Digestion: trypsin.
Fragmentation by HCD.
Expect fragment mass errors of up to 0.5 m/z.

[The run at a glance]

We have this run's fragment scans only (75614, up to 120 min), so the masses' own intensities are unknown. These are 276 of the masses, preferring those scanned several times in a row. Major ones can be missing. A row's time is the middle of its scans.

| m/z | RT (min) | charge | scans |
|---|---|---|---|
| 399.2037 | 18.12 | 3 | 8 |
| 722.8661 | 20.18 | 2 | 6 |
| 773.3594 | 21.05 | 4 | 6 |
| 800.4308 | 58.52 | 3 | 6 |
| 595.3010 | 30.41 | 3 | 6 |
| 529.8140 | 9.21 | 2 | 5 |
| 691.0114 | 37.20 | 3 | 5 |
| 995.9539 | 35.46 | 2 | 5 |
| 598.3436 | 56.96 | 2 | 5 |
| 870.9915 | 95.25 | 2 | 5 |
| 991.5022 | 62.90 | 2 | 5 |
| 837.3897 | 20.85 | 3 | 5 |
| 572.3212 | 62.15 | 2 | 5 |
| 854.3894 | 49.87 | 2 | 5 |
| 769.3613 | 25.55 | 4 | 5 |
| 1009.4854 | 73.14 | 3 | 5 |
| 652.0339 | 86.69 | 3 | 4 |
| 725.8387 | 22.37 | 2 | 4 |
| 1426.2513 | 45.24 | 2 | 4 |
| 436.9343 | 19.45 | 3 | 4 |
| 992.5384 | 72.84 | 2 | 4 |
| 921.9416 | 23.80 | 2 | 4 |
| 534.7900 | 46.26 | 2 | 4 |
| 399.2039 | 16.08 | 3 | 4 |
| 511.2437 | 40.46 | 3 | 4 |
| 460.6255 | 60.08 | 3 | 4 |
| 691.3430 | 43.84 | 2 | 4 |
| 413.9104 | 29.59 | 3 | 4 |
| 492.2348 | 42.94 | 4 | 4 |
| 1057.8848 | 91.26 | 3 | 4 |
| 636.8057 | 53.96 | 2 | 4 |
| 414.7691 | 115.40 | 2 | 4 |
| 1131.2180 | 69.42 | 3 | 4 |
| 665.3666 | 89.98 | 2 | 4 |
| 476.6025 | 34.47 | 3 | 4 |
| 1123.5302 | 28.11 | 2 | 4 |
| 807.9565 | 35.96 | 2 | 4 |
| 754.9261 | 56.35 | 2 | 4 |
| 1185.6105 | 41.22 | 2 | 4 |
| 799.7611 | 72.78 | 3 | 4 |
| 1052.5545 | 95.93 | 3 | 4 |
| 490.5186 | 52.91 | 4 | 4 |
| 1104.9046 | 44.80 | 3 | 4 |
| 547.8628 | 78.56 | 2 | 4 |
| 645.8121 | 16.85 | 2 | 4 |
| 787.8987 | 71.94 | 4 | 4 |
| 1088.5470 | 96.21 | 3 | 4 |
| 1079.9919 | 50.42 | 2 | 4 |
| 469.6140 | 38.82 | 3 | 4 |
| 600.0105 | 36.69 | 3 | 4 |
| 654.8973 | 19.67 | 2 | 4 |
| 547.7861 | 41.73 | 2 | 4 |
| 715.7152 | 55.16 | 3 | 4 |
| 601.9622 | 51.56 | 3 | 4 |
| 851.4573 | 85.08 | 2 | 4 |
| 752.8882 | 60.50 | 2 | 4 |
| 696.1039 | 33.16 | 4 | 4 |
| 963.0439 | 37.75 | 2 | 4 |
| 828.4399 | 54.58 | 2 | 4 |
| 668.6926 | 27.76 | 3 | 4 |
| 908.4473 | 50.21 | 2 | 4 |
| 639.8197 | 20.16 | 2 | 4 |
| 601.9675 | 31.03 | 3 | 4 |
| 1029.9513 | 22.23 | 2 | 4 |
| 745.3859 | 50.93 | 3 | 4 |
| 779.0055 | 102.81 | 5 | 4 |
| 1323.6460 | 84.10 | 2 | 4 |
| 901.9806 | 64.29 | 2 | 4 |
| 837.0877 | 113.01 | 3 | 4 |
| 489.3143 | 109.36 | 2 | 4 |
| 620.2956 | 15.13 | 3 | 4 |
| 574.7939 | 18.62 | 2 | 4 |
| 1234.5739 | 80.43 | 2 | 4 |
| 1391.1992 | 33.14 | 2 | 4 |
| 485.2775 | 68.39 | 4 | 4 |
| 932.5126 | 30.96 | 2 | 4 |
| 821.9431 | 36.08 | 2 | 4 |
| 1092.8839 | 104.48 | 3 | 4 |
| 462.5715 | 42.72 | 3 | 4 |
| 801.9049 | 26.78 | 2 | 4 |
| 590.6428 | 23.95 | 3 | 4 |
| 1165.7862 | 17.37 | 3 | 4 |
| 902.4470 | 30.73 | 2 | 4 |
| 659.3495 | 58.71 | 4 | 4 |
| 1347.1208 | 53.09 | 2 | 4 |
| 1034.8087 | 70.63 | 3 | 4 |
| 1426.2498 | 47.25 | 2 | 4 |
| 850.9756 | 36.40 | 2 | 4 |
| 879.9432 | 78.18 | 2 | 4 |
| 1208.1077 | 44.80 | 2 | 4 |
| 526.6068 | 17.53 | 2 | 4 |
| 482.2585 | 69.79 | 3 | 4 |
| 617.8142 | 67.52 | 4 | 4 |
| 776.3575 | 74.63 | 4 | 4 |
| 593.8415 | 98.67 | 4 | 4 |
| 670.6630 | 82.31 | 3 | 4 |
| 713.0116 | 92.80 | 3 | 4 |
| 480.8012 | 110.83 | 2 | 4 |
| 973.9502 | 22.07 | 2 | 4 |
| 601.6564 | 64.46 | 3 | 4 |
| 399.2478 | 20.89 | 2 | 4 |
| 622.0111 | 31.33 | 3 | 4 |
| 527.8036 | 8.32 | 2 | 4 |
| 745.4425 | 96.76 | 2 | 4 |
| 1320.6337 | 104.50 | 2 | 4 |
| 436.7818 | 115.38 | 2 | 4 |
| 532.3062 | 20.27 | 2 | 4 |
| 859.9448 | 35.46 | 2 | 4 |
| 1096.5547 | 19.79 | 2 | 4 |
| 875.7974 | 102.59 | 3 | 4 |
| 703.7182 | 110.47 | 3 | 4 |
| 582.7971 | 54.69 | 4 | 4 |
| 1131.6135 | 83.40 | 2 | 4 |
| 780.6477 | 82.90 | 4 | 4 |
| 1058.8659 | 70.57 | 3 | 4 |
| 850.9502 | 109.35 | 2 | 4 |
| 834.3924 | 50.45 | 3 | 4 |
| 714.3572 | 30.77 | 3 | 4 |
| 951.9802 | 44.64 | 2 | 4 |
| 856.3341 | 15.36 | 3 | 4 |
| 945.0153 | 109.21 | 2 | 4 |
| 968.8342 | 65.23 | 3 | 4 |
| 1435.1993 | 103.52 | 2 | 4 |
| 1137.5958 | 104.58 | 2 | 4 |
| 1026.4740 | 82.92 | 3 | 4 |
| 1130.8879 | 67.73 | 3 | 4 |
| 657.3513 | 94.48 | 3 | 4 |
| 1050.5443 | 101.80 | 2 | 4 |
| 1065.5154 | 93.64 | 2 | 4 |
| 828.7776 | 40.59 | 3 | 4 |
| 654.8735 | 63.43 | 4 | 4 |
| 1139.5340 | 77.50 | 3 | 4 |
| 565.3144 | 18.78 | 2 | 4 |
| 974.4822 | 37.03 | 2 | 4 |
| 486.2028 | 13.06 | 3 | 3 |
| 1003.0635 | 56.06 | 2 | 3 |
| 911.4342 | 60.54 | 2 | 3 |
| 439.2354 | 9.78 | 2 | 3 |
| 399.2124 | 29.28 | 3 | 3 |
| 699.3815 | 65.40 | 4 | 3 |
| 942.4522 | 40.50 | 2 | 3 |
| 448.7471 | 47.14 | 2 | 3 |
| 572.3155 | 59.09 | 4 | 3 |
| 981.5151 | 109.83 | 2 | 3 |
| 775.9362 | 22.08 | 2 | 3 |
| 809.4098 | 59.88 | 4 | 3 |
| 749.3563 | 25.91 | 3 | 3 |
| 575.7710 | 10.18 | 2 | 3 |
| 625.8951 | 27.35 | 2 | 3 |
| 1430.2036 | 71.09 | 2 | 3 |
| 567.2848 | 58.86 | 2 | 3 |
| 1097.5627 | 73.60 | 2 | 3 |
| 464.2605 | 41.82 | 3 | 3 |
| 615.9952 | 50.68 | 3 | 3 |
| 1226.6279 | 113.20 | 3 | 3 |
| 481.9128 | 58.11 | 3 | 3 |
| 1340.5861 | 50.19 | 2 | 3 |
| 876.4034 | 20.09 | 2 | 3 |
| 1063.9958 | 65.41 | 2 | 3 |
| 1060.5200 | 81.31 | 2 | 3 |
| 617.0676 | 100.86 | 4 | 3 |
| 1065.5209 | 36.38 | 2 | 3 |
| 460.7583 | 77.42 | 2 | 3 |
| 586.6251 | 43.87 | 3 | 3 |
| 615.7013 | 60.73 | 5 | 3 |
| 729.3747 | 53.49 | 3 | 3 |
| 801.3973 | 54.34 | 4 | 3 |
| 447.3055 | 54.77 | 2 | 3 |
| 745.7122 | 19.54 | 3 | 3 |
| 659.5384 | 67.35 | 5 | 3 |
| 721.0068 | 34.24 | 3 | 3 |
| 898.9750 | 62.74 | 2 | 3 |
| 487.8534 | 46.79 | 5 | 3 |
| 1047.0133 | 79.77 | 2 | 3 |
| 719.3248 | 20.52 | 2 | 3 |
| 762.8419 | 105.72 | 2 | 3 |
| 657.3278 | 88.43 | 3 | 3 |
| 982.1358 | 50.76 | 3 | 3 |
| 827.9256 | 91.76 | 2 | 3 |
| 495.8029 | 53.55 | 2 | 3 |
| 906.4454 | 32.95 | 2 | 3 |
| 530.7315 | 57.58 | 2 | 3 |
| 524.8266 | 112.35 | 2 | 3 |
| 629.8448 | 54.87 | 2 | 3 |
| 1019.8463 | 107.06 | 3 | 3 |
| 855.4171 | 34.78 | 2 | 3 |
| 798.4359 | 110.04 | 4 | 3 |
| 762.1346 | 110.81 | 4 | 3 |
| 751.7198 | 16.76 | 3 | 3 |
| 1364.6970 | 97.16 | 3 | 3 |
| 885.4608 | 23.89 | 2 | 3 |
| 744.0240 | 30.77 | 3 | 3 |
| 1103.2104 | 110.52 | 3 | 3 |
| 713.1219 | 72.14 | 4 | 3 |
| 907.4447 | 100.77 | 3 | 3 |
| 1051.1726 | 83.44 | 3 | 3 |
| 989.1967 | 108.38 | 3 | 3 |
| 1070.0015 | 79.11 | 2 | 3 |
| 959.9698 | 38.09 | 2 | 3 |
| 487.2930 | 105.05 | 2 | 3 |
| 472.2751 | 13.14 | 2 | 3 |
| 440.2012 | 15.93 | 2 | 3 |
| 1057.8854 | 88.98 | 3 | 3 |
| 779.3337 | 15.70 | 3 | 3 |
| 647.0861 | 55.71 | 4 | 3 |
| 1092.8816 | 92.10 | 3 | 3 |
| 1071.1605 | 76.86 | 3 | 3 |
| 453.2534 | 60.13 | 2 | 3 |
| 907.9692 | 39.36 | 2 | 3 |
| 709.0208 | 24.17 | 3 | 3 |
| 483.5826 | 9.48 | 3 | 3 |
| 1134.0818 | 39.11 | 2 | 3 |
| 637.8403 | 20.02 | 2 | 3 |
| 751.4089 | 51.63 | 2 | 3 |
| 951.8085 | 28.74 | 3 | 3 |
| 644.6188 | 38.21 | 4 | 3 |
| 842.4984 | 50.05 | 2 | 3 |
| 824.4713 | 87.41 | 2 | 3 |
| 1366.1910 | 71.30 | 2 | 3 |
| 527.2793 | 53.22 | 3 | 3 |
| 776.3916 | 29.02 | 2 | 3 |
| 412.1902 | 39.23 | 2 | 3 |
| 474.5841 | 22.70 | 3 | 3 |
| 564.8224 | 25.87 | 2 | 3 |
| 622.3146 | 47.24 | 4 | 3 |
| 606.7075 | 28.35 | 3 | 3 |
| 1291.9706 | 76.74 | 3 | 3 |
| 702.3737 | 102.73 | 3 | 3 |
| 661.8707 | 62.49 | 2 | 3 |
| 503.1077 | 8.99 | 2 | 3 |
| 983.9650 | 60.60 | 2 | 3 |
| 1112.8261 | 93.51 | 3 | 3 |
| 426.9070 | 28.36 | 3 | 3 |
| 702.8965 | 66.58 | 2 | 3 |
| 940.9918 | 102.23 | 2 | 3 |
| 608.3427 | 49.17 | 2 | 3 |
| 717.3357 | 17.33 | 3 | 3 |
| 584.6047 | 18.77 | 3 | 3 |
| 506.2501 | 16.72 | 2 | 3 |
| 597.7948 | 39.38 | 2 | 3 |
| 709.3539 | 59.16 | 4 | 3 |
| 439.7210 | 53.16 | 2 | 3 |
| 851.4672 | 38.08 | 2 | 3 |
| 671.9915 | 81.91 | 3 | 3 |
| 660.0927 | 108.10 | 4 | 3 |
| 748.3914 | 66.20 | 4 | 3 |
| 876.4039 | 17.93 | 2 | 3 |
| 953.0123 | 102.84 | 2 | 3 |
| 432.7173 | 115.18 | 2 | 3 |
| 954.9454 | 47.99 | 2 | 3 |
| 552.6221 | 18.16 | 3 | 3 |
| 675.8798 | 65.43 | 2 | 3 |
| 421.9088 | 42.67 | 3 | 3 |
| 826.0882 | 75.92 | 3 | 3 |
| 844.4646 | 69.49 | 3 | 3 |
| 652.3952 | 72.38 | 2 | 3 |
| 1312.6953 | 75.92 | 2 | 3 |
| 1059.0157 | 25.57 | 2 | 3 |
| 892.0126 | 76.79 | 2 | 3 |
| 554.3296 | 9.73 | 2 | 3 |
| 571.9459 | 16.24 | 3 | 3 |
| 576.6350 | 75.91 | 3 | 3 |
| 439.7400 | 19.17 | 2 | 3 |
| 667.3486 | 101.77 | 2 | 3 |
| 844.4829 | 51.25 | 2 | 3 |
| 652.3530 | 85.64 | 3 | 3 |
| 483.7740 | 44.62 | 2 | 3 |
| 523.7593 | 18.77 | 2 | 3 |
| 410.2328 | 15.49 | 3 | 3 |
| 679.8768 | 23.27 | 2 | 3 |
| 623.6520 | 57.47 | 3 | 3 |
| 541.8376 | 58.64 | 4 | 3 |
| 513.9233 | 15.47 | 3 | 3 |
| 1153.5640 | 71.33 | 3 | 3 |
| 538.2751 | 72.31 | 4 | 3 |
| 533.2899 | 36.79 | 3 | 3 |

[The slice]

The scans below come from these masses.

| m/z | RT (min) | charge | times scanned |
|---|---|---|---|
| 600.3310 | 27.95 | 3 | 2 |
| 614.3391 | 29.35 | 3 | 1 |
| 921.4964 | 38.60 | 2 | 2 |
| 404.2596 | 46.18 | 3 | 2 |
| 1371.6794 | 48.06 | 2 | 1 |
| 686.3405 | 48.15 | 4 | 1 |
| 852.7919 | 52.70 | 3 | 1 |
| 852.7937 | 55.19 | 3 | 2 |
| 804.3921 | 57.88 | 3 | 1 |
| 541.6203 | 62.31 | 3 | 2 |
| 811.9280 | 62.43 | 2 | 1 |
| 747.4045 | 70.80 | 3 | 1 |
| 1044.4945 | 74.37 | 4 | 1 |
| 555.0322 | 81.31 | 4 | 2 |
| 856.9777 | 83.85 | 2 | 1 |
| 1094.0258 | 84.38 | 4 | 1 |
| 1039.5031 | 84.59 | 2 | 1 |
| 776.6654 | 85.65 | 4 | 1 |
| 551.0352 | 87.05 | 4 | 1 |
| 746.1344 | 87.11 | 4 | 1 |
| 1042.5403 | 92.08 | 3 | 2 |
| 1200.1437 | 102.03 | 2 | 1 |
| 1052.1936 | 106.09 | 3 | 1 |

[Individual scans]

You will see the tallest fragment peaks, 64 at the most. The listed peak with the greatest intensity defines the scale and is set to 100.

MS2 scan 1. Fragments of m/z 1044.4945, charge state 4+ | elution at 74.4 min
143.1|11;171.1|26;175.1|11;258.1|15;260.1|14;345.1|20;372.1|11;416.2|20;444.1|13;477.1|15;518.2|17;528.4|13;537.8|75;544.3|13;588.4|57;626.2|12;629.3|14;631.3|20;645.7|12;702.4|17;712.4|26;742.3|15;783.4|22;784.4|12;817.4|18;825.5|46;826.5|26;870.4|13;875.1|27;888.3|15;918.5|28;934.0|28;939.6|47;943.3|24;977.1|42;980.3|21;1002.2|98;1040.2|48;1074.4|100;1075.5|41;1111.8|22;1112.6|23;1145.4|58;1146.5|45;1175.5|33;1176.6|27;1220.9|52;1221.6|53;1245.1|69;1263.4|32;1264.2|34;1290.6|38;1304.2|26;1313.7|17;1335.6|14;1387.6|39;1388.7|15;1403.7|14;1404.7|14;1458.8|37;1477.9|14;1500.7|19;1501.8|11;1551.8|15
Ion assignments: {"175.1": "y1 +R", "712.4": "y6", "783.4": "y7 +A", "1074.4": "y10 +PGH", "537.8": "y10^2", "1175.5": "y11 +T", "588.4": "y11^2", "1290.6": "y12 +D", "645.7": "y12^2", "1403.7": "y13 +L", "702.4": "y13^2", "977.1": "y18^2", "1263.4": "y23^2", "888.3": "y24^3 +H", "1477.9": "y27^2 +GAY", "1145.4": "y31^3", "1220.9": "y34^3 +GGI", "1335.6": "y38^3", "171.1": "b2 +VA", "258.1": "b3 +S", "444.1": "b5 +GE", "629.3": "b8 +AGG", "742.3": "b9 +I", "1221.6": "b13", "825.5": "b17^2", "875.1": "b18^2 +V", "939.6": "b19^2 +E", "1500.7": "b29^2", "1404.7": "y25-H2O^2", "1304.2": "b26-H2O^2", "143.1": "a2", "416.2": "a5", "1111.8": "b22^2 or y30^3", "1040.2": "precursor-H2O^4", "784.4": "y7 13C", "1075.5": "y10 13C", "1176.6": "y11 13C"}
Suggested sequence: VASGEAGGITQHIGAYHVETEN(deam)GMITFLDTPGHAAFTSMR (80%)

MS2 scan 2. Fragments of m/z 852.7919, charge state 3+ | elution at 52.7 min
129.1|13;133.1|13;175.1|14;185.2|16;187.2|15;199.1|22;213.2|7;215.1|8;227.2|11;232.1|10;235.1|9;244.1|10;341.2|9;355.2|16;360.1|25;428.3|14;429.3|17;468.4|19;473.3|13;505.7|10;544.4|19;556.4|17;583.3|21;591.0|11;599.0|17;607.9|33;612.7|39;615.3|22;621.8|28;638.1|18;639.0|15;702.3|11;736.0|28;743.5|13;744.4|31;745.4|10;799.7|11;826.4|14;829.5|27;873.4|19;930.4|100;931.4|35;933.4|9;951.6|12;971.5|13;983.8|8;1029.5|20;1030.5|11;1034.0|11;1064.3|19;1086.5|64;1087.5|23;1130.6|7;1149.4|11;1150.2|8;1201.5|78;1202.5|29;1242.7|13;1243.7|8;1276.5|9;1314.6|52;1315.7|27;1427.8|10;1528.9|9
Ion assignments: {"175.1": "y1 +R", "232.1": "y2 +G", "360.1": "y3 +Q", "473.3": "y4 +I", "544.4": "y5 +A", "615.3": "y6 +A", "744.4": "y7 +E", "873.4": "y8 +E", "930.4": "y9 +G", "1029.5": "y10 +V", "1086.5": "y11 +G", "1201.5": "y12 +D", "1314.6": "y13 +I", "1427.8": "y14 +I", "1528.9": "y15 +T", "355.2": "b3 +RVV", "468.4": "b4 +I", "235.1": "b4^2", "583.3": "b5 +N(deam)", "826.4": "b7 +KD", "1242.7": "b11", "621.8": "b11^2", "736.0": "b13^2 +ID", "971.5": "b18^2", "215.1": "y2-NH3", "129.1": "a1", "1034.0": "b20-NH3^2 or b20-H2O^2", "745.4": "y7 13C", "931.4": "y9 13C", "1030.5": "y10 13C", "1087.5": "y11 13C", "1202.5": "y12 13C", "1243.7": "b11 13C", "1315.7": "y13 13C"}
Suggested sequence: RVVIN(deam)KDTTTIIDGVGEEAAIQGR (90%)

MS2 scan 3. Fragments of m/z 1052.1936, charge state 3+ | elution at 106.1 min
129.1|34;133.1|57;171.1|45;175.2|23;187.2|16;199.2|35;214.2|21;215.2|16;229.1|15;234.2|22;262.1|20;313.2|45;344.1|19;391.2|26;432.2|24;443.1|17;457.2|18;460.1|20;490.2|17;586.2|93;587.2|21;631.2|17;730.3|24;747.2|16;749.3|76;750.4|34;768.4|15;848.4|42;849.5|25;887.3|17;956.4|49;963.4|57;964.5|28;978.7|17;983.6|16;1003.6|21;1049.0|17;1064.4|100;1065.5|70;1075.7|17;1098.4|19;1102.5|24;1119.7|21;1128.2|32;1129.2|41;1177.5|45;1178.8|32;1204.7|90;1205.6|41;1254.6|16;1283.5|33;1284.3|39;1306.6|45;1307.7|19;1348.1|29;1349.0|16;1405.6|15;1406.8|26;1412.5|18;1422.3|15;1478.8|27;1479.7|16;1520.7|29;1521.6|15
Ion assignments: {"175.2": "y1 +R", "586.2": "y5", "749.3": "y6 +Y", "848.4": "y7 +V", "963.4": "y8 +D", "1064.4": "y9 +T", "1177.5": "y10 +I", "1306.6": "y11 +E", "1405.6": "y12 +V", "1520.7": "y13 +D", "1098.4": "y19^2", "1204.7": "y21^2 +PD", "1283.5": "y23^2 +GT", "1348.1": "y24^2 +E", "1478.8": "y26^2 +NF", "199.2": "b2 +VV", "313.2": "b3 +N", "460.1": "b4 +F", "747.2": "b7 +EGT", "768.4": "b14^2", "443.1": "b4-NH3", "730.3": "b7-NH3", "171.1": "a2", "432.2": "a4", "587.2": "y5 13C", "750.4": "y6 13C", "849.5": "y7 13C", "964.5": "y8 13C", "1065.5": "y9 13C", "1307.7": "y11 13C", "1521.6": "y13 13C"}
Suggested sequence: VVNFEGTPDMIGKFVDVEITDVYPNSLR (99%)

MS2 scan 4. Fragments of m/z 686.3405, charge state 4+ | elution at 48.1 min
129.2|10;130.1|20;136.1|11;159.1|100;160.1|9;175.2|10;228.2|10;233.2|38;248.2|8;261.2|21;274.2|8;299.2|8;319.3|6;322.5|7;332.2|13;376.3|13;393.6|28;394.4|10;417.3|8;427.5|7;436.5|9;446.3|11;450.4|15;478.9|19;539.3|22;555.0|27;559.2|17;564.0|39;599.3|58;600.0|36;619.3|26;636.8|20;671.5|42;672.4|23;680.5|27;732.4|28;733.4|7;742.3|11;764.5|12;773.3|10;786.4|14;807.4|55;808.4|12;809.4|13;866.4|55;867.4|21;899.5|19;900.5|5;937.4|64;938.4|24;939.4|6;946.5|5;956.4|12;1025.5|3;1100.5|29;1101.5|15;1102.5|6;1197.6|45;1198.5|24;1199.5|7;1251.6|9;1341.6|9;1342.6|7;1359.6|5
Ion assignments: {"248.2": "y2 +TK", "319.3": "y3 +A", "376.3": "y4 +G", "539.3": "y5 +Y", "809.4": "y8 +GNV", "866.4": "y9 +G", "937.4": "y10 +A", "1100.5": "y11 +Y", "1197.6": "y12 +P", "599.3": "y12^2", "446.3": "b4", "559.2": "b5 +I", "786.4": "b7 +IN", "393.6": "b7^2", "899.5": "b8 +I", "450.4": "b8^2", "956.4": "b9 +G", "478.9": "b9^2", "636.8": "b13^2", "1359.6": "b14 +S", "680.5": "b14^2", "773.3": "b15^2 +W", "1025.5": "b10-H2O", "1341.6": "b14-H2O", "671.5": "b14-H2O^2", "764.5": "y15^2 or b15-H2O^2", "136.1": "imm Y", "159.1": "imm W", "867.4": "y9 13C", "900.5": "b8 13C", "938.4": "y10 13C", "1101.5": "y11 13C"}
Suggested sequence: NHGHIINIGSTAGSWPYAGGNVYGATK (99%)

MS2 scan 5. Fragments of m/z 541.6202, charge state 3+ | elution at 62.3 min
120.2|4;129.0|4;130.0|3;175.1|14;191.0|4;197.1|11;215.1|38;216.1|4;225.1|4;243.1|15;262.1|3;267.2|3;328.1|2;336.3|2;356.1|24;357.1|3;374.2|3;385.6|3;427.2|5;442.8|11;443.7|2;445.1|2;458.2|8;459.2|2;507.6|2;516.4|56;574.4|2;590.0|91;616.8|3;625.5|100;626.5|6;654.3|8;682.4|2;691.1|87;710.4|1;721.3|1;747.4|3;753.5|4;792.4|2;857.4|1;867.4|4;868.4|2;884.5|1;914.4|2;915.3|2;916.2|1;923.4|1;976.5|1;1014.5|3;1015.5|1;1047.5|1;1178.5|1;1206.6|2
Ion assignments: {"175.1": "y1 +R", "458.2": "y4 +PSV", "336.3": "y6^2 +GR", "385.6": "y7^2 +V", "884.5": "y8 +N", "442.8": "y8^2", "516.4": "y9^2 +F", "590.0": "y10^2 +F", "625.5": "y11^2 +A", "691.1": "y12^2 +M", "747.4": "y13^2 +L", "243.1": "b2 +EL", "374.2": "b3 +M", "654.3": "y6-NH3", "753.5": "y7-NH3", "867.4": "y8-NH3", "1014.5": "y9-NH3", "225.1": "b2-H2O", "356.1": "b3-H2O", "215.1": "a2", "120.2": "imm F", "357.1": "b3-H2O 13C", "459.2": "y4 13C", "868.4": "y8-NH3 13C", "1015.5": "y9-NH3 13C"}
Suggested sequence: ELMAFFNVGRPSVR (99%)

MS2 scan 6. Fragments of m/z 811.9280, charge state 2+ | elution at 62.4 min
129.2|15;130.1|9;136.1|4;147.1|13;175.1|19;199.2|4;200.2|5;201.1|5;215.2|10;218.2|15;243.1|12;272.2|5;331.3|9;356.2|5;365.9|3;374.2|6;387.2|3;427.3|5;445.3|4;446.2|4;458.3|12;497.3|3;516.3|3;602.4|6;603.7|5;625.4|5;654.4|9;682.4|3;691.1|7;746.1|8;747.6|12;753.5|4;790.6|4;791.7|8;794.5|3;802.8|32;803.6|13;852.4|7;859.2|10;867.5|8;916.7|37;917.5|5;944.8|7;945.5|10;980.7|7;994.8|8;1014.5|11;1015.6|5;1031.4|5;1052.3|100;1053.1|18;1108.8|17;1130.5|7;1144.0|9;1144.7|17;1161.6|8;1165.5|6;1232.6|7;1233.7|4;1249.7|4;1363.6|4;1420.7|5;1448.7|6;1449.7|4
The same neutral mass as scan 5, at another charge and at about the same time. Shared peaks include scan 5's b2, b3, y1, y4, y9^2, y11^2, y12^2 and y13^2.
Ion assignments: {"175.1": "y1 +R", "458.3": "y4 +PSV", "516.3": "y9^2", "1249.7": "y11 +AF", "625.4": "y11^2", "691.1": "y12^2 +M", "747.6": "y13^2 +L", "243.1": "b2 +EL", "374.2": "b3 +M", "445.3": "b4 +A", "1165.5": "b10", "1448.7": "b13 +PSV", "654.4": "y6-NH3", "753.5": "y7-NH3", "867.5": "y8-NH3", "1014.5": "y9-NH3", "1161.6": "y10-NH3", "1232.6": "y11-NH3", "1363.6": "y12-NH3", "356.2": "b3-H2O", "427.3": "b4-H2O", "215.2": "a2", "1420.7": "a13", "802.8": "precursor-H2O^2", "1015.6": "y9-NH3 13C", "1233.7": "y11-NH3 13C", "1449.7": "b13 13C"}
Suggested sequence: ELMAFFNVGRPSVR (99%)

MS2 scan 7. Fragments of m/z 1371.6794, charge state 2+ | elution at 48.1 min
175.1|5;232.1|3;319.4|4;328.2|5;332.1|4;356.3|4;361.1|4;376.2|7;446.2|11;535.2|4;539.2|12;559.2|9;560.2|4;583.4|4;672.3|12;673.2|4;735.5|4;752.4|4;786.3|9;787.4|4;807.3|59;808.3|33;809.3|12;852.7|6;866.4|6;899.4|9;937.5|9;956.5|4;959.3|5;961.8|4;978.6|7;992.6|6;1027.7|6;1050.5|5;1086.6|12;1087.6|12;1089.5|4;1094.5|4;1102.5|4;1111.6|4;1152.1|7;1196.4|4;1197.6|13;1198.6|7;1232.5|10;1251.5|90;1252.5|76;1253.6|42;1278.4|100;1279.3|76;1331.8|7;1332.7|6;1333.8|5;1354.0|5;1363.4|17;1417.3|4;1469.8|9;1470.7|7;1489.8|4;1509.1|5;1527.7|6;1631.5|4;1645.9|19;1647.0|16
The same neutral mass as scan 4, in a different charge state and at about the same time. The peaks in common include scan 4's b7, b8, b9, y3, y4, y5, y9 and y10.
Ion assignments: {"319.4": "y3 +ATK", "376.2": "y4 +G", "539.2": "y5 +Y", "752.4": "y7 +NV", "866.4": "y9 +GG", "937.5": "y10 +A", "446.2": "b4", "559.2": "b5 +I", "672.3": "b6 +I", "786.3": "b7 +N", "899.4": "b8 +I", "956.5": "b9 +G", "1197.6": "y12 or b12-H2O", "560.2": "b5 13C", "673.2": "b6 13C", "787.4": "b7 13C"}
Suggested sequence: NHGHIINIGSTAGSWPYAGGNVYGATK (99%)

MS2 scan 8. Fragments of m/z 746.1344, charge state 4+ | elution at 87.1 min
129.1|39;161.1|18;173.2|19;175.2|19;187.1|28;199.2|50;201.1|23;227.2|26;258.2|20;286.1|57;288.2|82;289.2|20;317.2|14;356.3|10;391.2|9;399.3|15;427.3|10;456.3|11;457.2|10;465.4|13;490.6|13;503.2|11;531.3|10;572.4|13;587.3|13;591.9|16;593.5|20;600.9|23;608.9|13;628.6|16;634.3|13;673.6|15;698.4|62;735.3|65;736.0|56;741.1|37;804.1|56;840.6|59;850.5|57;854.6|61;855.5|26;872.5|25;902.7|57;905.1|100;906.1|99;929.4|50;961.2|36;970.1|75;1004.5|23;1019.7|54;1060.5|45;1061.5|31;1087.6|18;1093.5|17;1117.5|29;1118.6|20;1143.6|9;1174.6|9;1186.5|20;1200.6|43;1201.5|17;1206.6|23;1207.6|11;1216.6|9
Ion assignments: {"175.2": "y1 +R", "288.2": "y2 +L", "872.5": "y7", "1117.5": "y9 +NM", "1216.6": "y10 +V", "608.9": "y10^2", "673.6": "y11^2 +E", "804.1": "y13^2 +FN", "854.6": "y14^2 +T", "905.1": "y15^2 +T", "961.2": "y16^2 +L", "227.2": "b2 +LL", "356.3": "b3 +E", "427.3": "b4 +A", "929.4": "b9", "465.4": "b9^2", "1060.5": "b10 +M", "587.3": "b11^2 +L", "199.2": "a2", "399.3": "a4", "1061.5": "b10 13C", "1118.6": "y9 13C"}
Suggested sequence: LLEAKN(deam)STAMLTTFNEVNMKPIMDLR (90%)

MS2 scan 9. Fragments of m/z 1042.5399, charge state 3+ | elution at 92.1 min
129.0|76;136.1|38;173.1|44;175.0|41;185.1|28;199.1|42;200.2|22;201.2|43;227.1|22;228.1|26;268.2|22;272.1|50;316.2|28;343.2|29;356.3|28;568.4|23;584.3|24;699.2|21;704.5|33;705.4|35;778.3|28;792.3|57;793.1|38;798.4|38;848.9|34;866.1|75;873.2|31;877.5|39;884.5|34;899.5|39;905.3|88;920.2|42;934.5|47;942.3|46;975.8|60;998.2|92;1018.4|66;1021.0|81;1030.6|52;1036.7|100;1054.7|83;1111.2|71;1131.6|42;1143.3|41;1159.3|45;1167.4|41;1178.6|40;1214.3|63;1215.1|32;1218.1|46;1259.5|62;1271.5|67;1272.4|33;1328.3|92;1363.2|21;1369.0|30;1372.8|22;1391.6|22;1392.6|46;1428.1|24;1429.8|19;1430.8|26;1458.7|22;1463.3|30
Ion assignments: {"175.0": "y1 +R", "705.4": "y6", "792.3": "y7 +S", "905.3": "y8 +L", "1018.4": "y9 +I", "1131.6": "y10 +L", "1259.5": "y11 +Q", "1372.8": "y12 +I", "1429.8": "y13 +G", "1143.3": "y20^2", "1178.6": "y21^2 +A", "1214.3": "y22^2 +A", "1271.5": "y23^2 +D", "1328.3": "y24^2 +L", "1392.6": "y25^2 +Q", "1428.1": "y26^2 +A", "1463.3": "y27^2 +A", "975.8": "y27^3", "201.2": "b2 +SL", "272.1": "b3 +A", "343.2": "b4 +A", "584.3": "b6 +QL", "699.2": "b7 +D", "1458.7": "b14", "798.4": "b15^2 +H", "848.9": "b16^2 +T", "877.5": "b17^2 +G", "934.5": "b18^2 +I", "998.2": "b19^2 +Q", "1054.7": "b20^2 +L", "1111.2": "b21^2 +I", "1167.4": "b22^2 +L", "1369.0": "b26^2", "173.1": "a2", "1036.7": "precursor-H2O^3", "793.1": "y7 13C"}
Suggested sequence: SLAAQLDAAFRQGEHTGIQLILSGEESQR (99%)

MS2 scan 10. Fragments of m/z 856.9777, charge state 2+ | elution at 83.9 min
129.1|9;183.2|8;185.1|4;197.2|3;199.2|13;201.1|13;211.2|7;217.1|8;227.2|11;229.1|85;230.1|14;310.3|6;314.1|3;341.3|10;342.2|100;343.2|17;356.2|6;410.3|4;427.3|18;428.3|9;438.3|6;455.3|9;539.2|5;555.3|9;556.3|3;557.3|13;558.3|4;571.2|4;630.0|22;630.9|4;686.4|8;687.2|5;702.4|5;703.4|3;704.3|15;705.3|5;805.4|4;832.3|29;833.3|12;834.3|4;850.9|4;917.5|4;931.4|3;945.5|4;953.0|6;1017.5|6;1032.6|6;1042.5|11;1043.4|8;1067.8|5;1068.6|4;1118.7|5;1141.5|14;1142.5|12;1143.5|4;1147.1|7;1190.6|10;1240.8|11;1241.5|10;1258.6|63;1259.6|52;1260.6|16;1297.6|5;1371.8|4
Ion assignments: {"217.1": "y2 +VV", "427.3": "y4 +PI", "555.3": "y5 +K", "702.4": "y6 +F", "1032.6": "y9 +NSE", "1258.6": "y11 +PE", "630.0": "y11^2", "1371.8": "y12 +L", "686.4": "y12^2", "229.1": "b2 +VE", "342.2": "b3 +L", "455.3": "b4 +L", "410.3": "y4-NH3", "1241.5": "y11-NH3", "211.2": "b2-H2O", "438.3": "b4-NH3", "1141.5": "b10-NH3", "201.1": "a2", "314.1": "a3", "556.3": "y5 13C", "1142.5": "b10-NH3 13C", "1259.6": "y11 13C"}
Suggested sequence: VELLPENSEFKPIVV (99%)

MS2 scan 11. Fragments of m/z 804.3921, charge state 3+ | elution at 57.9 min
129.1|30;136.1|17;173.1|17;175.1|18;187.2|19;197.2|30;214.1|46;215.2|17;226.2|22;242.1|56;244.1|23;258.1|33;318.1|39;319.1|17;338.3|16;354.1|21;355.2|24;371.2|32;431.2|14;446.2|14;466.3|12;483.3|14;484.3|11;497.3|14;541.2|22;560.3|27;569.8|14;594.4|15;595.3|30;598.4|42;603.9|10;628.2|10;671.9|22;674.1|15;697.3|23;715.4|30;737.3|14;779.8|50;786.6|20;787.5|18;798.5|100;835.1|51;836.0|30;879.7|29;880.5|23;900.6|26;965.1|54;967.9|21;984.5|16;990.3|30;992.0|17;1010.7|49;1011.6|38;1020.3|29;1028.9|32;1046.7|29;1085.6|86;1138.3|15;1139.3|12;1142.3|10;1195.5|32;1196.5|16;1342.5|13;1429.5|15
Ion assignments: {"446.2": "y4", "560.3": "y5 +N", "697.3": "y6 +H", "984.5": "y9 +TGE", "541.2": "y10^2 +P", "1138.3": "y11 +G", "569.8": "y11^2", "1195.5": "y12 +G", "598.4": "y12^2", "1342.5": "y13 +F", "671.9": "y13^2", "1429.5": "y14 +S", "715.4": "y14^2", "779.8": "y15^2 +E", "900.6": "y17^2 +LQ", "965.1": "y18^2 +E", "1028.9": "y19^2 +Q", "1085.6": "y20^2 +L", "1142.3": "y21^2 +L", "242.1": "b2 +QL", "355.2": "b3 +L", "483.3": "b4 +Q", "244.1": "y2-H2O", "338.3": "b3-NH3", "466.3": "b4-NH3", "594.4": "b5-H2O", "595.3": "b5-NH3", "628.2": "b11-H2O^2", "214.1": "a2", "798.5": "precursor-H2O^3", "1139.3": "y11 13C", "1196.5": "y12 13C"}
Suggested sequence: QLLQELQESFGGPTGEHNSPRS (99%)

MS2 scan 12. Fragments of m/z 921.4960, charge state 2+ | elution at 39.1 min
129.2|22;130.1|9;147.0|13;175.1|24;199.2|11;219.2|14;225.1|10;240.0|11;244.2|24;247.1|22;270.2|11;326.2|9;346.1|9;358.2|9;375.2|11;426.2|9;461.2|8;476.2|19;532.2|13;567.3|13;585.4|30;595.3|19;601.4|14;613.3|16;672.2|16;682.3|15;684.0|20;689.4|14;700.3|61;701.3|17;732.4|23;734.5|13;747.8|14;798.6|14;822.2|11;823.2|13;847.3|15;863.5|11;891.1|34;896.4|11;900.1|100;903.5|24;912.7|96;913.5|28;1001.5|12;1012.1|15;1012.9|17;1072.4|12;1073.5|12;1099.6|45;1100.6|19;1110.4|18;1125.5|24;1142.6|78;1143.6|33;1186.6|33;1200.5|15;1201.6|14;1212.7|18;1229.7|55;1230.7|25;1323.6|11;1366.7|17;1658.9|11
Ion assignments: {"175.1": "y1 +R", "346.1": "y2 +K(carb)", "532.2": "y4 +SV", "732.4": "y6 +SI", "847.3": "y7 +D", "1142.6": "y10 +PVV", "1229.7": "y11 +S", "1366.7": "y12 +H", "684.0": "y12^2", "734.5": "y13^2 +T", "798.6": "y14^2 +Q", "247.1": "b2 +VF", "375.2": "b3 +Q", "476.2": "b4 +T", "613.3": "b5 +H", "700.3": "b6 +S", "896.4": "b8 +PV", "1110.4": "b10 +VD", "1212.7": "y11-NH3", "358.2": "b3-NH3", "595.3": "b5-H2O", "682.3": "b6-H2O", "219.2": "a2", "912.7": "precursor-H2O^2", "701.3": "b6 13C", "1143.6": "y10 13C", "1230.7": "y11 13C"}
Suggested sequence: VFQTHSPVVDSISVK(carb)R (90%)

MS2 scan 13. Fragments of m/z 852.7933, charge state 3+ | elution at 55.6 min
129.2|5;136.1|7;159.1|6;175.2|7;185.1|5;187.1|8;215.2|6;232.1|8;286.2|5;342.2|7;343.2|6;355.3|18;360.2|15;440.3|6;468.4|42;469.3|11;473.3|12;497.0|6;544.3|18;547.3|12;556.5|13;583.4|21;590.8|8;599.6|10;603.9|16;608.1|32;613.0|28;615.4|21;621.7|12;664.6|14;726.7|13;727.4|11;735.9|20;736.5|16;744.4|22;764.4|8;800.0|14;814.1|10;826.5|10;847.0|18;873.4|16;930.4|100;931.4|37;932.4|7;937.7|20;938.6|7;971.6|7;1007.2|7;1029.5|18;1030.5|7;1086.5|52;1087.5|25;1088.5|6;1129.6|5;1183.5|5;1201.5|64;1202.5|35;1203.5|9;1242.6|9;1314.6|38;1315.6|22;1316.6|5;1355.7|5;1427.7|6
Same precursor as scan 2, but 3 min later. The peaks in common include scan 2's y7, y8, y9, y10, y11, y12, y13 and y14.
Ion assignments: {"175.2": "y1 +R", "232.1": "y2 +G", "360.2": "y3 +Q", "473.3": "y4 +I", "544.3": "y5 +A", "615.4": "y6 +A", "744.4": "y7 +E", "873.4": "y8 +E", "930.4": "y9 +G", "1029.5": "y10 +V", "1086.5": "y11 +G", "1201.5": "y12 +D", "1314.6": "y13 +I", "1427.7": "y14 +I", "355.3": "b3 +RVV", "468.4": "b4 +I", "583.4": "b5 +N(deam)", "826.5": "b7 +KD", "1129.6": "b10 +TTT", "1242.6": "b11 +I", "621.7": "b11^2", "1355.7": "b12 +I", "735.9": "b13^2 +D", "764.4": "b14^2 +G", "814.1": "b15^2 +V", "971.6": "b18^2 +GEE", "1007.2": "b19^2 +A", "215.2": "y2-NH3", "342.2": "y3-H2O", "1183.5": "y12-H2O", "440.3": "a4", "847.0": "precursor-H2O^3", "469.3": "b4 13C", "931.4": "y9 13C", "1030.5": "y10 13C", "1087.5": "y11 13C", "1202.5": "y12 13C", "1315.6": "y13 13C"}
Suggested sequence: RVVIN(deam)KDTTTIIDGVGEEAAIQGR (90%)

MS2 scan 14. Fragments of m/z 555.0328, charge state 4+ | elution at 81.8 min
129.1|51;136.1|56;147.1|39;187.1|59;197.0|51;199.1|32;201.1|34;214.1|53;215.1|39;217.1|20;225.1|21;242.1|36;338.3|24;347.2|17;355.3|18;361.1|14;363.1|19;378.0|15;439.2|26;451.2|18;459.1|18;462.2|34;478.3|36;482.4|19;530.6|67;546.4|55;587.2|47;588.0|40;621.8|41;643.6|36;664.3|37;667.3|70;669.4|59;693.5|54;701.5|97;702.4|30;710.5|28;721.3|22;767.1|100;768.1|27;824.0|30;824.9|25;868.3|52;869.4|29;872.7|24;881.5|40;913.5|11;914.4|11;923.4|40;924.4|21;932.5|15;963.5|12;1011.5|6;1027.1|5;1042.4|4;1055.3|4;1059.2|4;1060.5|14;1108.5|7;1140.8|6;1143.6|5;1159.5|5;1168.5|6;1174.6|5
Ion assignments: {"147.1": "y1 +K", "478.3": "y4 +ALM(ox)", "721.3": "y6 +KD", "361.1": "y6^2", "923.4": "y8 +AM", "1060.5": "y9 +H", "530.6": "y9^2", "587.2": "y10^2 +L", "643.6": "y11^2 +I", "701.5": "y12^2 +D", "767.1": "y13^2 +M", "824.0": "y14^2 +N", "881.5": "y15^2 +D", "621.8": "y16^3 +T", "242.1": "b2 +QL", "355.3": "b3 +L", "129.1": "y1-H2O", "1042.4": "y9-H2O", "225.1": "b2-NH3", "338.3": "b3-NH3", "439.2": "b4-NH3", "667.3": "b6-H2O", "913.5": "b8-H2O", "914.4": "b8-NH3", "1027.1": "b18-H2O^2", "214.1": "a2", "872.7": "y15-H2O^2 or y15-NH3^2", "924.4": "y8 13C"}
Suggested sequence: QLLTDNMDILHAMKDALM(ox)K (99%)

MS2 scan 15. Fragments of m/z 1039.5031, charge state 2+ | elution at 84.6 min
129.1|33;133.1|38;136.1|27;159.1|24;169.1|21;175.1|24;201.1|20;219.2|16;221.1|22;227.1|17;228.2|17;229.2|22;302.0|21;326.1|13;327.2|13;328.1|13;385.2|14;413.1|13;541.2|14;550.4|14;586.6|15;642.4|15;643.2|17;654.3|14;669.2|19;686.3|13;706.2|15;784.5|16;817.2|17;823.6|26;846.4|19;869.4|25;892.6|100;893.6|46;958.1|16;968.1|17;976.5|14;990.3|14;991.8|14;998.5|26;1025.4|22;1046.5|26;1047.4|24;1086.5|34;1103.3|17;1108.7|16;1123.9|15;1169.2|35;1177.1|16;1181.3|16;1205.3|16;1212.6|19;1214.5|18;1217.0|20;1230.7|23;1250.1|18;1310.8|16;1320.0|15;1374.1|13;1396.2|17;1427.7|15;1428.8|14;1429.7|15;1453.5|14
Ion assignments: no ion series assigned
Suggested sequence: none found

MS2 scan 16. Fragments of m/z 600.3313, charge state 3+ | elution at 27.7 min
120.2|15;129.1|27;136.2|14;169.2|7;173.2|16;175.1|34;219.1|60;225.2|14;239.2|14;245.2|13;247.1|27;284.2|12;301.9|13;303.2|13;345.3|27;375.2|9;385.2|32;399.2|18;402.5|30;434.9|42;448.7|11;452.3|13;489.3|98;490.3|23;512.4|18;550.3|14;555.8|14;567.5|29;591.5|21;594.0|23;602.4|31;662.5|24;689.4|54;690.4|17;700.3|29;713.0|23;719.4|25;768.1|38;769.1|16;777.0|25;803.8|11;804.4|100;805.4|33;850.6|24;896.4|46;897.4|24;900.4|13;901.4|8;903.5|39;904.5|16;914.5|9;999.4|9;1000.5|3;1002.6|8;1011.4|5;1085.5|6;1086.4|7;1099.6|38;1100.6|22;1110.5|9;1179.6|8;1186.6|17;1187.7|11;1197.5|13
Compared with scan 12, the neutral mass is about 43.01 Da lighter. The peaks in common include that scan's b2, b3, b6, b8, b10 and y1. Shifted by that mass: scan 12's y2 to 303.2, y4 to 489.3, y6 to 689.4, y7 to 804.4, y10 to 1099.6.
Ion assignments: {"175.1": "y1 +R", "303.2": "y2 +K", "489.3": "y4 +SV", "245.2": "y4^2", "602.4": "y5 +I", "689.4": "y6 +S", "345.3": "y6^2", "804.4": "y7 +D", "903.5": "y8 +V", "452.3": "y8^2", "1002.6": "y9 +V", "1099.6": "y10 +P", "550.3": "y10^2", "1186.6": "y11 +S", "594.0": "y11^2", "662.5": "y12^2 +H", "713.0": "y13^2 +T", "777.0": "y14^2 +Q", "850.6": "y15^2 +F", "567.5": "y15^3", "247.1": "b2 +VF", "375.2": "b3 +Q", "700.3": "b6 +THS", "399.2": "b7^2 +P", "896.4": "b8 +V", "448.7": "b8^2", "1110.5": "b10 +VD", "555.8": "b10^2", "1197.5": "b11 +S", "385.2": "y3-NH3", "1179.6": "b11-H2O", "219.1": "a2", "301.9": "y5^2 or y8^3", "490.3": "y4 13C", "690.4": "y6 13C", "805.4": "y7 13C", "897.4": "b8 13C", "904.5": "y8 13C", "1100.6": "y10 13C", "1187.7": "y11 13C"}
Suggested sequence: VFQTHSPVVDSISVKR (99%)

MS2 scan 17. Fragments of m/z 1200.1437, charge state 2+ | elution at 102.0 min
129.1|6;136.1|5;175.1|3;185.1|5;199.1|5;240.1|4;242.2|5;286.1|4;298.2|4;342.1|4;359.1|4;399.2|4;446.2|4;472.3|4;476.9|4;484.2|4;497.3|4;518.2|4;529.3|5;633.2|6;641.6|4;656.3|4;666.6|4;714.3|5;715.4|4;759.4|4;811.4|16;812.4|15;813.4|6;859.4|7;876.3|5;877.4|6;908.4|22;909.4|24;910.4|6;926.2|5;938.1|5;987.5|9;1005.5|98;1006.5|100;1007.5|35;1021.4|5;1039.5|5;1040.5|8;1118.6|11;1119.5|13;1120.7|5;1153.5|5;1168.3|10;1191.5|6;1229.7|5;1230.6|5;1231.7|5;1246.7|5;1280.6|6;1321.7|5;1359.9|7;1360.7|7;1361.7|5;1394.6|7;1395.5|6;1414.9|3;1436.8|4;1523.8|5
Ion assignments: {"714.3": "y6", "811.4": "y7 +P", "908.4": "y8 +P", "1005.5": "y9 +P", "1118.6": "y10 +L", "1523.8": "y13 +YLQ(deam)", "185.1": "b2 +LA", "298.2": "b3 +L", "399.2": "b4 +T", "656.3": "b6 +EQ", "876.3": "b8 +GY", "1039.5": "b9 +Y", "1394.6": "b12 +LQ(deam)L", "129.1": "y1-H2O", "242.2": "y2-H2O", "987.5": "y9-H2O", "1229.7": "y11-H2O", "859.4": "b8-NH3", "1021.4": "b9-H2O", "136.1": "imm Y", "1395.5": "b12 13C"}
Suggested sequence: LALTEQGYYLQ(deam)LPPPPEDLLK (30%); or LALTEQ(deam)GYYLQLPPPPEDLLK (10%); or LALTEQGYYLQLPPPPEDLLK with an M+1 precursor (10%)

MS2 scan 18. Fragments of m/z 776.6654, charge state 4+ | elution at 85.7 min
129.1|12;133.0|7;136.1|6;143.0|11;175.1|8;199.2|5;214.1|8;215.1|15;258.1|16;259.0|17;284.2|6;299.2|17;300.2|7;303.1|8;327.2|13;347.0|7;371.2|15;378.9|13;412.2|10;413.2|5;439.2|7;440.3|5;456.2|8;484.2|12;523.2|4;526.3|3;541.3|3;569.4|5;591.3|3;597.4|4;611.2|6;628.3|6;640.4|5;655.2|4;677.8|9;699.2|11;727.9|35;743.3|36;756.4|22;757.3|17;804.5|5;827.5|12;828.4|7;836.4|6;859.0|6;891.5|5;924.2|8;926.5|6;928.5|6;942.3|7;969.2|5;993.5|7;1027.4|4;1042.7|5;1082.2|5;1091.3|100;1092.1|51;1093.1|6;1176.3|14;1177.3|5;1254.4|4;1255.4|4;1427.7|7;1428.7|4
Ion assignments: {"175.1": "y1 +R", "756.4": "y6", "378.9": "y6^2", "827.5": "y7 +A", "926.5": "y8 +V", "1427.7": "y13", "928.5": "y16^2 +QHY", "1042.7": "y18^2 +VE", "1091.3": "y19^2 +P", "727.9": "y19^3", "1176.3": "y21^2 +GI", "1254.4": "y23^2 +GV", "129.1": "b2 +AG", "258.1": "b3 +E", "371.2": "b4 +L", "484.2": "b5 +L", "597.4": "b6 +L", "299.2": "b6^2", "1082.2": "y19-H2O^2", "456.2": "a5", "136.1": "imm Y", "828.4": "y7 13C", "1428.7": "y13 13C"}
Suggested sequence: AGELLLGVGIPVEQHYGPMSEVAPGWKLR (99%)

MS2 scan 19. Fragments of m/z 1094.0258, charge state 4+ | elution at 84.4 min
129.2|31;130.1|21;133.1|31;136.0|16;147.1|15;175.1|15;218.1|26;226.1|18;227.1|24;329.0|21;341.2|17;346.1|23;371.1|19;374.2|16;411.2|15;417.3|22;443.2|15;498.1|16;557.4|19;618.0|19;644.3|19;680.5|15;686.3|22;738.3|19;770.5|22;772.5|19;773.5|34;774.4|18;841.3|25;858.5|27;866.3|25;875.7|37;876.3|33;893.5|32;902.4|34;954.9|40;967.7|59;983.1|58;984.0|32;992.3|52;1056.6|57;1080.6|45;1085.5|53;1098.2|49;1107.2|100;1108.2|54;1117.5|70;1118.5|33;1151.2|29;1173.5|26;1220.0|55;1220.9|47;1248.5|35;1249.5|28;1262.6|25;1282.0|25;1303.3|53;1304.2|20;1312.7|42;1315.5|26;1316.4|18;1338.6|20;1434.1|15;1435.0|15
Ion assignments: {"147.1": "y1 +K", "218.1": "y2 +A", "346.1": "y3 +Q", "417.3": "y4 +A", "644.3": "y6 +LN", "773.5": "y7 +E", "902.4": "y8 +E", "1117.5": "y10 +SQ", "1248.5": "y11 +M", "967.7": "y17^2", "1080.6": "y19^2 +PE", "371.1": "b4", "557.4": "b6 +GE", "954.9": "b18^2", "983.1": "b19^2 +G", "1056.6": "b20^2 +F", "1107.2": "b21^2 +T", "1220.0": "b23^2 +PE", "1434.1": "b27^2", "129.2": "y1-H2O", "1098.2": "b21-H2O^2", "1303.3": "b25-H2O^2", "774.4": "y7 13C", "1118.5": "y10 13C", "1249.5": "y11 13C"}
Suggested sequence: VLGTGEKPAWHFTPDVTAGFTPEPSPFEQMSQEELNAQAK with an M+1 precursor (80%)

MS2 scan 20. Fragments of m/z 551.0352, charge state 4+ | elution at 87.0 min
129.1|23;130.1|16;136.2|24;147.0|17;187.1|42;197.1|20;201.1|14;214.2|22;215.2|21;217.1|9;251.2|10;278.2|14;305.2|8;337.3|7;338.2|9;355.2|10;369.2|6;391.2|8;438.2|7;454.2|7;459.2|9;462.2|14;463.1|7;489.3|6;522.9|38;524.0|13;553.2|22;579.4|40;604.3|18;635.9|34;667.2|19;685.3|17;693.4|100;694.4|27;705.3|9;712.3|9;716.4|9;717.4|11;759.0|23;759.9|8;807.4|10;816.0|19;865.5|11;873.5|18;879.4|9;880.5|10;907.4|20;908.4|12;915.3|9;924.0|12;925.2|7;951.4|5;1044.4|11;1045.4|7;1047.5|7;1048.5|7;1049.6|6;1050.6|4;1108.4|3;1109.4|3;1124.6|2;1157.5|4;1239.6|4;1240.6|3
Compared with scan 14, the neutral mass is about 15.99 Da lighter. Shared peaks include scan 14's b3 and y1. Moved by the same mass, divided by the ion's charge: scan 14's y4 to 462.2, y6 to 705.3, y8 to 907.4, y11^2 to 635.9, y12^2 to 693.4.
Ion assignments: {"147.0": "y1 +K", "278.2": "y2 +M", "391.2": "y3 +L", "462.2": "y4 +A", "705.3": "y6 +KD", "907.4": "y8 +AM", "454.2": "y8^2", "635.9": "y11^2 +ILH", "693.4": "y12^2 +D", "759.0": "y13^2 +M", "816.0": "y14^2 +N", "873.5": "y15^2 +D", "924.0": "y16^2 +T", "355.2": "b3 +QLL", "685.3": "b6 +TDN", "604.3": "b16^3", "129.1": "y1-H2O", "337.3": "b3-H2O", "338.2": "b3-NH3", "438.2": "b4-H2O", "553.2": "b5-H2O", "667.2": "b6-H2O", "214.2": "a2", "522.9": "y9^2 or b9^2", "579.4": "b10^2 or y10^2", "1044.4": "b9 or y9", "908.4": "y8 13C"}
Suggested sequence: QLLTDNMDILHAMKDALMK (99%)

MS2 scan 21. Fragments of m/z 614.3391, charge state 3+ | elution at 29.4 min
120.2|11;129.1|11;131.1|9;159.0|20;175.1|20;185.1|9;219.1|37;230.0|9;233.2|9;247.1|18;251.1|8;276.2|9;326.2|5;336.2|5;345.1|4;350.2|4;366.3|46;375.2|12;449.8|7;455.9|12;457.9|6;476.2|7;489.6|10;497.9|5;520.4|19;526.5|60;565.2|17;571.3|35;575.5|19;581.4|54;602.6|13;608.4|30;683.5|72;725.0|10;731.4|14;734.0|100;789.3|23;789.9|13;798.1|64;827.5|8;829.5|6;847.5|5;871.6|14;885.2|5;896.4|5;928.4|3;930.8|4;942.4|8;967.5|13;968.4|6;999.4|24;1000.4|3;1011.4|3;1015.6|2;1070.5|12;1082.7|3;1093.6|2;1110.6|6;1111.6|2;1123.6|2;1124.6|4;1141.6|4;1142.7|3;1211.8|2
Ion assignments: no ion series assigned
Suggested sequence: no reliable match

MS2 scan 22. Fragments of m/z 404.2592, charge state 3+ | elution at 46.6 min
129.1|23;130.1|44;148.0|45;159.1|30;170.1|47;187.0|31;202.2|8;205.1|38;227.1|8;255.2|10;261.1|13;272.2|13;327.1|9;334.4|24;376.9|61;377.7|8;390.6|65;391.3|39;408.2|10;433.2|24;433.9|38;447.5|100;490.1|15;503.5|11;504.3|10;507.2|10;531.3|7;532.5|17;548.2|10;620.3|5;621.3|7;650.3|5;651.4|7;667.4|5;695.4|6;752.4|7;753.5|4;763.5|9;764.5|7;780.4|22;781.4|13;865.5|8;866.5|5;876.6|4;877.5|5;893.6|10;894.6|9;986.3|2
Ion assignments: {"148.0": "y1 +E", "205.1": "y2 +G", "227.1": "b2 +LL", "667.4": "b6", "334.4": "b6^2", "780.4": "b7 +L", "390.6": "b7^2", "893.6": "b8 +L", "447.5": "b8^2", "532.5": "b10^2 +LG", "130.1": "y1-H2O", "781.4": "b7 13C"}
Suggested sequence: LLIVVELLLGE (99%)

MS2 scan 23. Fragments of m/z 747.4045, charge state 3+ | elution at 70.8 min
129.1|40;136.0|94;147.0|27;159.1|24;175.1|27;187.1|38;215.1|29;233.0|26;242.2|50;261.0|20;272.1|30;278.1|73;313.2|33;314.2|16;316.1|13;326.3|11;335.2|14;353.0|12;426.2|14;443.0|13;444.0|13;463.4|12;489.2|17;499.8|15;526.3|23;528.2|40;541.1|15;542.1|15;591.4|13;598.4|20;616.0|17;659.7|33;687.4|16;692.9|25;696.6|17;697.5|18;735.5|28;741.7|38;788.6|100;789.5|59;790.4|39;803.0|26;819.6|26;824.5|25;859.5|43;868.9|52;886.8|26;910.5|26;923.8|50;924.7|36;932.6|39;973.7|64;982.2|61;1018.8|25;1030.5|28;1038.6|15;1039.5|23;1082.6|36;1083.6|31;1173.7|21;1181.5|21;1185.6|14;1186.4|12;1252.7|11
Ion assignments: {"175.1": "y1 +R", "272.1": "y2 +P", "426.2": "y6^2", "499.8": "y7^2 +F", "932.6": "y15^2", "982.2": "y16^2 +V", "278.1": "b2 +YN", "1185.6": "b10", "261.0": "b2-NH3", "489.2": "b4-NH3", "1038.6": "y8-NH3 or b9-H2O", "1039.5": "y17^2 or b9-NH3", "741.7": "precursor-H2O^3", "136.0": "imm Y", "1186.4": "b10 13C"}
Suggested sequence: YNVELIRAPEGFFYLRPR (99%)

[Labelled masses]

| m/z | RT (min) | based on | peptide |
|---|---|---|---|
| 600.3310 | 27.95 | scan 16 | VFQTHSPVVDSISVKR |
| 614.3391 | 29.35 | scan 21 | unknown |
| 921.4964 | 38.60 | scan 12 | VFQTHSPVVDSISVK(carb)R |
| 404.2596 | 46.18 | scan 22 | LLIVVELLLGE |
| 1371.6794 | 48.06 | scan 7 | NHGHIINIGSTAGSWPYAGGNVYGATK |
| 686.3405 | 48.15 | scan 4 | NHGHIINIGSTAGSWPYAGGNVYGATK |
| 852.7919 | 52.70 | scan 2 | RVVIN(deam)KDTTTIIDGVGEEAAIQGR |
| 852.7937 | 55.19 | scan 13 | RVVIN(deam)KDTTTIIDGVGEEAAIQGR |
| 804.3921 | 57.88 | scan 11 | QLLQELQESFGGPTGEHNSPRS |
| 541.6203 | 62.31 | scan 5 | ELMAFFNVGRPSVR |
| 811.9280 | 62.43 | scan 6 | ELMAFFNVGRPSVR |
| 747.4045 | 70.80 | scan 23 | YNVELIRAPEGFFYLRPR |
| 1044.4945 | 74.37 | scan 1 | VASGEAGGITQHIGAYHVETEN(deam)GMITFLDTPGHAAFTSMR (uncertain) |
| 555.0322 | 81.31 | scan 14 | QLLTDNMDILHAMKDALM(ox)K |
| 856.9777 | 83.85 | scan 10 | VELLPENSEFKPIVV |
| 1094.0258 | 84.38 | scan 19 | VLGTGEKPAWHFTPDVTAGFTPEPSPFEQMSQEELNAQAK with an M+1 precursor (uncertain) |
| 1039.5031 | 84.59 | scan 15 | unknown |
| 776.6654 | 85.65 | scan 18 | AGELLLGVGIPVEQHYGPMSEVAPGWKLR |
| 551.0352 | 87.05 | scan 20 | QLLTDNMDILHAMKDALMK |
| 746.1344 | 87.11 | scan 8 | LLEAKN(deam)STAMLTTFNEVNMKPIMDLR |
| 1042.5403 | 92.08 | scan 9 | SLAAQLDAAFRQGEHTGIQLILSGEESQR |
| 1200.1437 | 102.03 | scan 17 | LALTEQGYYLQ(deam)LPPPPEDLLK (only a guess) |
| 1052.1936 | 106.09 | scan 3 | VVNFEGTPDMIGKFVDVEITDVYPNSLR |